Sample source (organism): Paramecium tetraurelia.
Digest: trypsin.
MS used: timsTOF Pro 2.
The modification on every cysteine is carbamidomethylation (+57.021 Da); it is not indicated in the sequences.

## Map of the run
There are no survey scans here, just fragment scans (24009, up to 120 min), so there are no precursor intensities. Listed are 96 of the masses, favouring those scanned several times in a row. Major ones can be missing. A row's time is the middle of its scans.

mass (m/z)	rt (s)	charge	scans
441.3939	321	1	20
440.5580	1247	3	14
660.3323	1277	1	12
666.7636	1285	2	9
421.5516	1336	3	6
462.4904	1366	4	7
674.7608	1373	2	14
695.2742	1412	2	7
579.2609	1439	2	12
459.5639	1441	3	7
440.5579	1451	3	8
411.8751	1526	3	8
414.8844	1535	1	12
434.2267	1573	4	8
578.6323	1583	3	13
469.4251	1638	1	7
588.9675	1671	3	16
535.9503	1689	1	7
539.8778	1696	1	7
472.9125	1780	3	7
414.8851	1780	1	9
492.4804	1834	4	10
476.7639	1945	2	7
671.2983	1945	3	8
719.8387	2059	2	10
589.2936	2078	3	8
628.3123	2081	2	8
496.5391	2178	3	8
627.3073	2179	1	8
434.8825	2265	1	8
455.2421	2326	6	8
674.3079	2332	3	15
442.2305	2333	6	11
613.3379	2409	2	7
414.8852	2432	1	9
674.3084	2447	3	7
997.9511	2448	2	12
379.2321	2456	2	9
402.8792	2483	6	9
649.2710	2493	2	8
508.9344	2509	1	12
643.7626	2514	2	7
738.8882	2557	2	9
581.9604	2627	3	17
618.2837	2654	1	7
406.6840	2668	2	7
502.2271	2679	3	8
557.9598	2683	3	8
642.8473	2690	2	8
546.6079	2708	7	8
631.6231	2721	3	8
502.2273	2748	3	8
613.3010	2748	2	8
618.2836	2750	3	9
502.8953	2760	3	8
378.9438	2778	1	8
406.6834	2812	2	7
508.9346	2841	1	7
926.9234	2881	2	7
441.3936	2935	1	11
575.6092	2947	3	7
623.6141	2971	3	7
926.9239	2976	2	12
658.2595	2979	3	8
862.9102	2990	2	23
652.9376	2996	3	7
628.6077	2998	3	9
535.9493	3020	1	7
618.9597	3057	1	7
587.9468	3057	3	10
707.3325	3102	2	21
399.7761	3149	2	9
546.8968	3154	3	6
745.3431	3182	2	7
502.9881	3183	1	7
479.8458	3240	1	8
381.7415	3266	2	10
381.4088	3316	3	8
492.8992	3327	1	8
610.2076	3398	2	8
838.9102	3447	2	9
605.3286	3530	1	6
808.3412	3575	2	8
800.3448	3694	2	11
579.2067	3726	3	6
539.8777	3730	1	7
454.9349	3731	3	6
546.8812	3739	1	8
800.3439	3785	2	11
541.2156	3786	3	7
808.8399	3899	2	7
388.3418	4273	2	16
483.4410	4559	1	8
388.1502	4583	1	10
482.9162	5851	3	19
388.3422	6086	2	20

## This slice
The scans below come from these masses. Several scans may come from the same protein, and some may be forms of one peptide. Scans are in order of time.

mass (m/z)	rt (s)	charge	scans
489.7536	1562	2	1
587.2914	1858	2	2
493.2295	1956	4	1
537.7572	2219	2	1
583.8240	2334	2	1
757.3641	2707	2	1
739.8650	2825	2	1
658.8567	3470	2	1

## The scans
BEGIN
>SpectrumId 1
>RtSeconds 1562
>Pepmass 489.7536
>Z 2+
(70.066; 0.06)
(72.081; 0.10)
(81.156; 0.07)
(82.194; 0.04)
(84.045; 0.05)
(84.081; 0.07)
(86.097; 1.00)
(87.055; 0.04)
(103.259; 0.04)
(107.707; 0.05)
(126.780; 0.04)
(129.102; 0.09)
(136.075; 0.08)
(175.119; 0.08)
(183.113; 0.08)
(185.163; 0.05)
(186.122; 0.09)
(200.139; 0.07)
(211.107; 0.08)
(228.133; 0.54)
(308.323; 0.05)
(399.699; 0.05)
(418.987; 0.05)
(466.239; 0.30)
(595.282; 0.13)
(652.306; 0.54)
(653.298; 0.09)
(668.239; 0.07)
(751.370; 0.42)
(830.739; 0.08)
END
Fragment assignments:
- y(1), 175.119
- y(4), 466.239
- y(5), 595.282
- y(6), 652.306
- y(7), 751.370
- b(2), 228.133
- b(2)-NH3, 211.107
- a(2), 200.139
- V immonium, 72.081
- E-H2O immonium, 84.045
- L/I immonium, 86.097
- N immonium, 87.055
- Y immonium, 136.075
Leading candidate: LNVGEGAYR
Reliability: confident, 99%

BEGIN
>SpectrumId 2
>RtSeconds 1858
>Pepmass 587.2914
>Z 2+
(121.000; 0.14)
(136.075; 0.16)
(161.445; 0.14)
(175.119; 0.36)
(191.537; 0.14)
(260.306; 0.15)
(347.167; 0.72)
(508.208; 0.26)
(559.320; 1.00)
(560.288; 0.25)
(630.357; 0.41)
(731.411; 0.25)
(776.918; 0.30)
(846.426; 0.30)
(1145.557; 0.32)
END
Fragment assignments:
- y(1), 175.119
- y(3), 347.167
- y(5), 559.320
- y(6), 630.357
- y(7), 731.411
- y(8), 846.426
Leading candidate: EPTDTAVLGDR
Reliability: confident, 99%

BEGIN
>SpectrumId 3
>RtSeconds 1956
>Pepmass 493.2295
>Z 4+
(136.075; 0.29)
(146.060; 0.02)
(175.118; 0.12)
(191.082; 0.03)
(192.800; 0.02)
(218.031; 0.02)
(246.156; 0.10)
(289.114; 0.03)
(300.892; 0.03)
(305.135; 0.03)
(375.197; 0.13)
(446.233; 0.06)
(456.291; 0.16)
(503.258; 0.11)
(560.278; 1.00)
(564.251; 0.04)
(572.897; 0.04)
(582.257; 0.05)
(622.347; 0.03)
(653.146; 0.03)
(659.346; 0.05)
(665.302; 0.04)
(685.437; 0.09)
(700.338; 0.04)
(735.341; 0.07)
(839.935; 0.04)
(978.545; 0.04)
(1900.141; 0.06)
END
Fragment assignments: no ion series assigned
Leading candidate: no reliable match

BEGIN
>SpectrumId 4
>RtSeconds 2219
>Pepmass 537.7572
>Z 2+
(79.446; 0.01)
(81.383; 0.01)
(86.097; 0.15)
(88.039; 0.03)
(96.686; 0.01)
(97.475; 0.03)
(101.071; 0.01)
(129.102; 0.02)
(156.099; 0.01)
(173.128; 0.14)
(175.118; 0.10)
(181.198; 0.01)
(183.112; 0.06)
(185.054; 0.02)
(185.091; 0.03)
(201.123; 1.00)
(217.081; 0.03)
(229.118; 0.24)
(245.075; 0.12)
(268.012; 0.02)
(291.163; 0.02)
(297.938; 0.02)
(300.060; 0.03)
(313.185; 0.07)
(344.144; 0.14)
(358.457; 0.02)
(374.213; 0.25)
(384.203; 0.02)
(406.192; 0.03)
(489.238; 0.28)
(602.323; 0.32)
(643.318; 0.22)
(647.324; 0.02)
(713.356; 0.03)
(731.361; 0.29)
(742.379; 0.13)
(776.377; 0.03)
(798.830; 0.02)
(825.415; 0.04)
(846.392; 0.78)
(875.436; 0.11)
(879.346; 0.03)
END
Fragment assignments:
- y(1), 175.118
- y(3), 374.213
- y(4), 489.238
- y(5), 602.323
- y(6), 731.361
- y(7), 846.392
- b(2), 229.118
- b(3), 344.144
- y(6)-H2O, 713.356
- a(1), 88.039
- a(2), 201.123
- internal DE-CO, 217.081
- internal DE, 245.075
- L/I immonium, 86.097
- Q immonium, 101.071
Leading candidate: DLDELDAQR
Reliability: confident, 99%

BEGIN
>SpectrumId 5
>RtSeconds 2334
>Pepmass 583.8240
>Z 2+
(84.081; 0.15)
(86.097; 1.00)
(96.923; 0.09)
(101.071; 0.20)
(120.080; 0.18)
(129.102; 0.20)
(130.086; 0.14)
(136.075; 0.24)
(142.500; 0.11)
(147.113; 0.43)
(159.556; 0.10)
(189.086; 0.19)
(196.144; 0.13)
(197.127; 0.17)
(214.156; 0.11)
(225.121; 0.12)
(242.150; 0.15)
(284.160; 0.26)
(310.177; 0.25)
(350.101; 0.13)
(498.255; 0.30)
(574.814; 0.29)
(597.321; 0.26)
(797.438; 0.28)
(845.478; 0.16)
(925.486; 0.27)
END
Fragment assignments:
- y(1), 147.113
- y(2), 310.177
- y(4), 498.255
- y(5), 597.321
- y(7), 797.438
- b(2), 242.150
- y(1)-H2O, 129.102
- y(1)-NH3, 130.086
- b(2)-NH3, 225.121
- a(1), 101.071
- a(2), 214.156
- prec-H2O^2+, 574.814
- internal ST, 189.086
- K-NH3 immonium, 84.081
- L/I immonium, 86.097
- Y immonium, 136.075
Leading candidate: QLQSIVSTYK
Reliability: confident, 99%

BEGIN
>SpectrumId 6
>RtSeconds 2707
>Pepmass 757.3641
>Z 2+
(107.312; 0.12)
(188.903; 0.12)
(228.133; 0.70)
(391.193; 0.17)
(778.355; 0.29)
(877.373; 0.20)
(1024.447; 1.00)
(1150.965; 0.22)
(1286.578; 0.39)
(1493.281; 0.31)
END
Fragment assignments:
- y(9), 1024.447
- y(11), 1286.578
- b(2), 228.133
- b(3), 391.193
Leading candidate: VQYVFCTGNVGNR
Reliability: fairly confident, 90%

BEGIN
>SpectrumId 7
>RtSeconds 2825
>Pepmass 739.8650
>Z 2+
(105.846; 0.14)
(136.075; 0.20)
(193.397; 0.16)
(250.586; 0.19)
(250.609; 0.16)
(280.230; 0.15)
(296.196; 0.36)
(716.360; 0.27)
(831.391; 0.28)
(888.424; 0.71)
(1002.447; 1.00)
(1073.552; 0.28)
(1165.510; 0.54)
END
Fragment assignments:
- y(6), 716.360
- y(7), 831.391
- y(9), 1002.447
- y(10), 1165.510
- b(3)-H2O, 296.196
- Y immonium, 136.075
Leading candidate: LSLYNGDLNAENR
Reliability: fairly confident, 90%

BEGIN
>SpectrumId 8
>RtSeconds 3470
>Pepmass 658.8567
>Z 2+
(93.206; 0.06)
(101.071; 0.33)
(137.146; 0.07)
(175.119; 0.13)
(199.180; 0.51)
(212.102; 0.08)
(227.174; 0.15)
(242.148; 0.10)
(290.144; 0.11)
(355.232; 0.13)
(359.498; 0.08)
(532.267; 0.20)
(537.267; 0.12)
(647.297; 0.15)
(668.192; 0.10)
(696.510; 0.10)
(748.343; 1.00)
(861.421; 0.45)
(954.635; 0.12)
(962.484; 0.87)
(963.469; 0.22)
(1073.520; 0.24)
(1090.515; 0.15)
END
Fragment assignments:
- y(1), 175.119
- y(2), 290.144
- y(4), 532.267
- y(5), 647.297
- y(6), 748.343
- y(7), 861.421
- y(8), 962.484
- b(2), 227.174
- b(3), 355.232
- a(2), 199.180
- internal LQ, 242.148
- Q immonium, 101.071
Leading candidate: LLQTLTDLEDR
Reliability: leaning, 65%
Not ruled out: LIQTLTDLEDR [doubtful, 30%]
The I/L forms fit the peaks equally well.

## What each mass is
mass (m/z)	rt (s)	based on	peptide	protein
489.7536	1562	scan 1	LNVGEGAYR	Uncharacterized protein (A0BC73)
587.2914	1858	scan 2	EPTDTAVLGDR	Uncharacterized protein (A0BC73)
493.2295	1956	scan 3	unlabelled	-
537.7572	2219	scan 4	DLDELDAQR	T2C (or a close relative)
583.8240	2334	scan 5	QLQSIVSTYK	PCI domain-containing protein (A0CRP8)
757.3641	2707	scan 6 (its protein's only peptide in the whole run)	VQYVFCTGNVGNR	Vacuolar protein sorting-associated protein 29 (A0DU72) (rests on one peptide)
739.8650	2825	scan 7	LSLYNGDLNAENR	Uncharacterized protein (A0BC73)
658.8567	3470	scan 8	LLQTLTDLEDR (I or L uncertain)	T2C

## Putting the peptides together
- Scans 1, 2 and 7: 3 peptides of Uncharacterized protein (GSPATT00004234001, A0BC73). These scans cover residues 558-568, 1092-1100 and 1821-1833 of its 2142 residues.
- Scans 4 and 8: 2 peptides of Trichocyst matrix protein T2-C (T2C, Q27181). These scans cover residues 54-64 and 136-144 of its 387 residues. 1 of the peptides could also come from a close relative.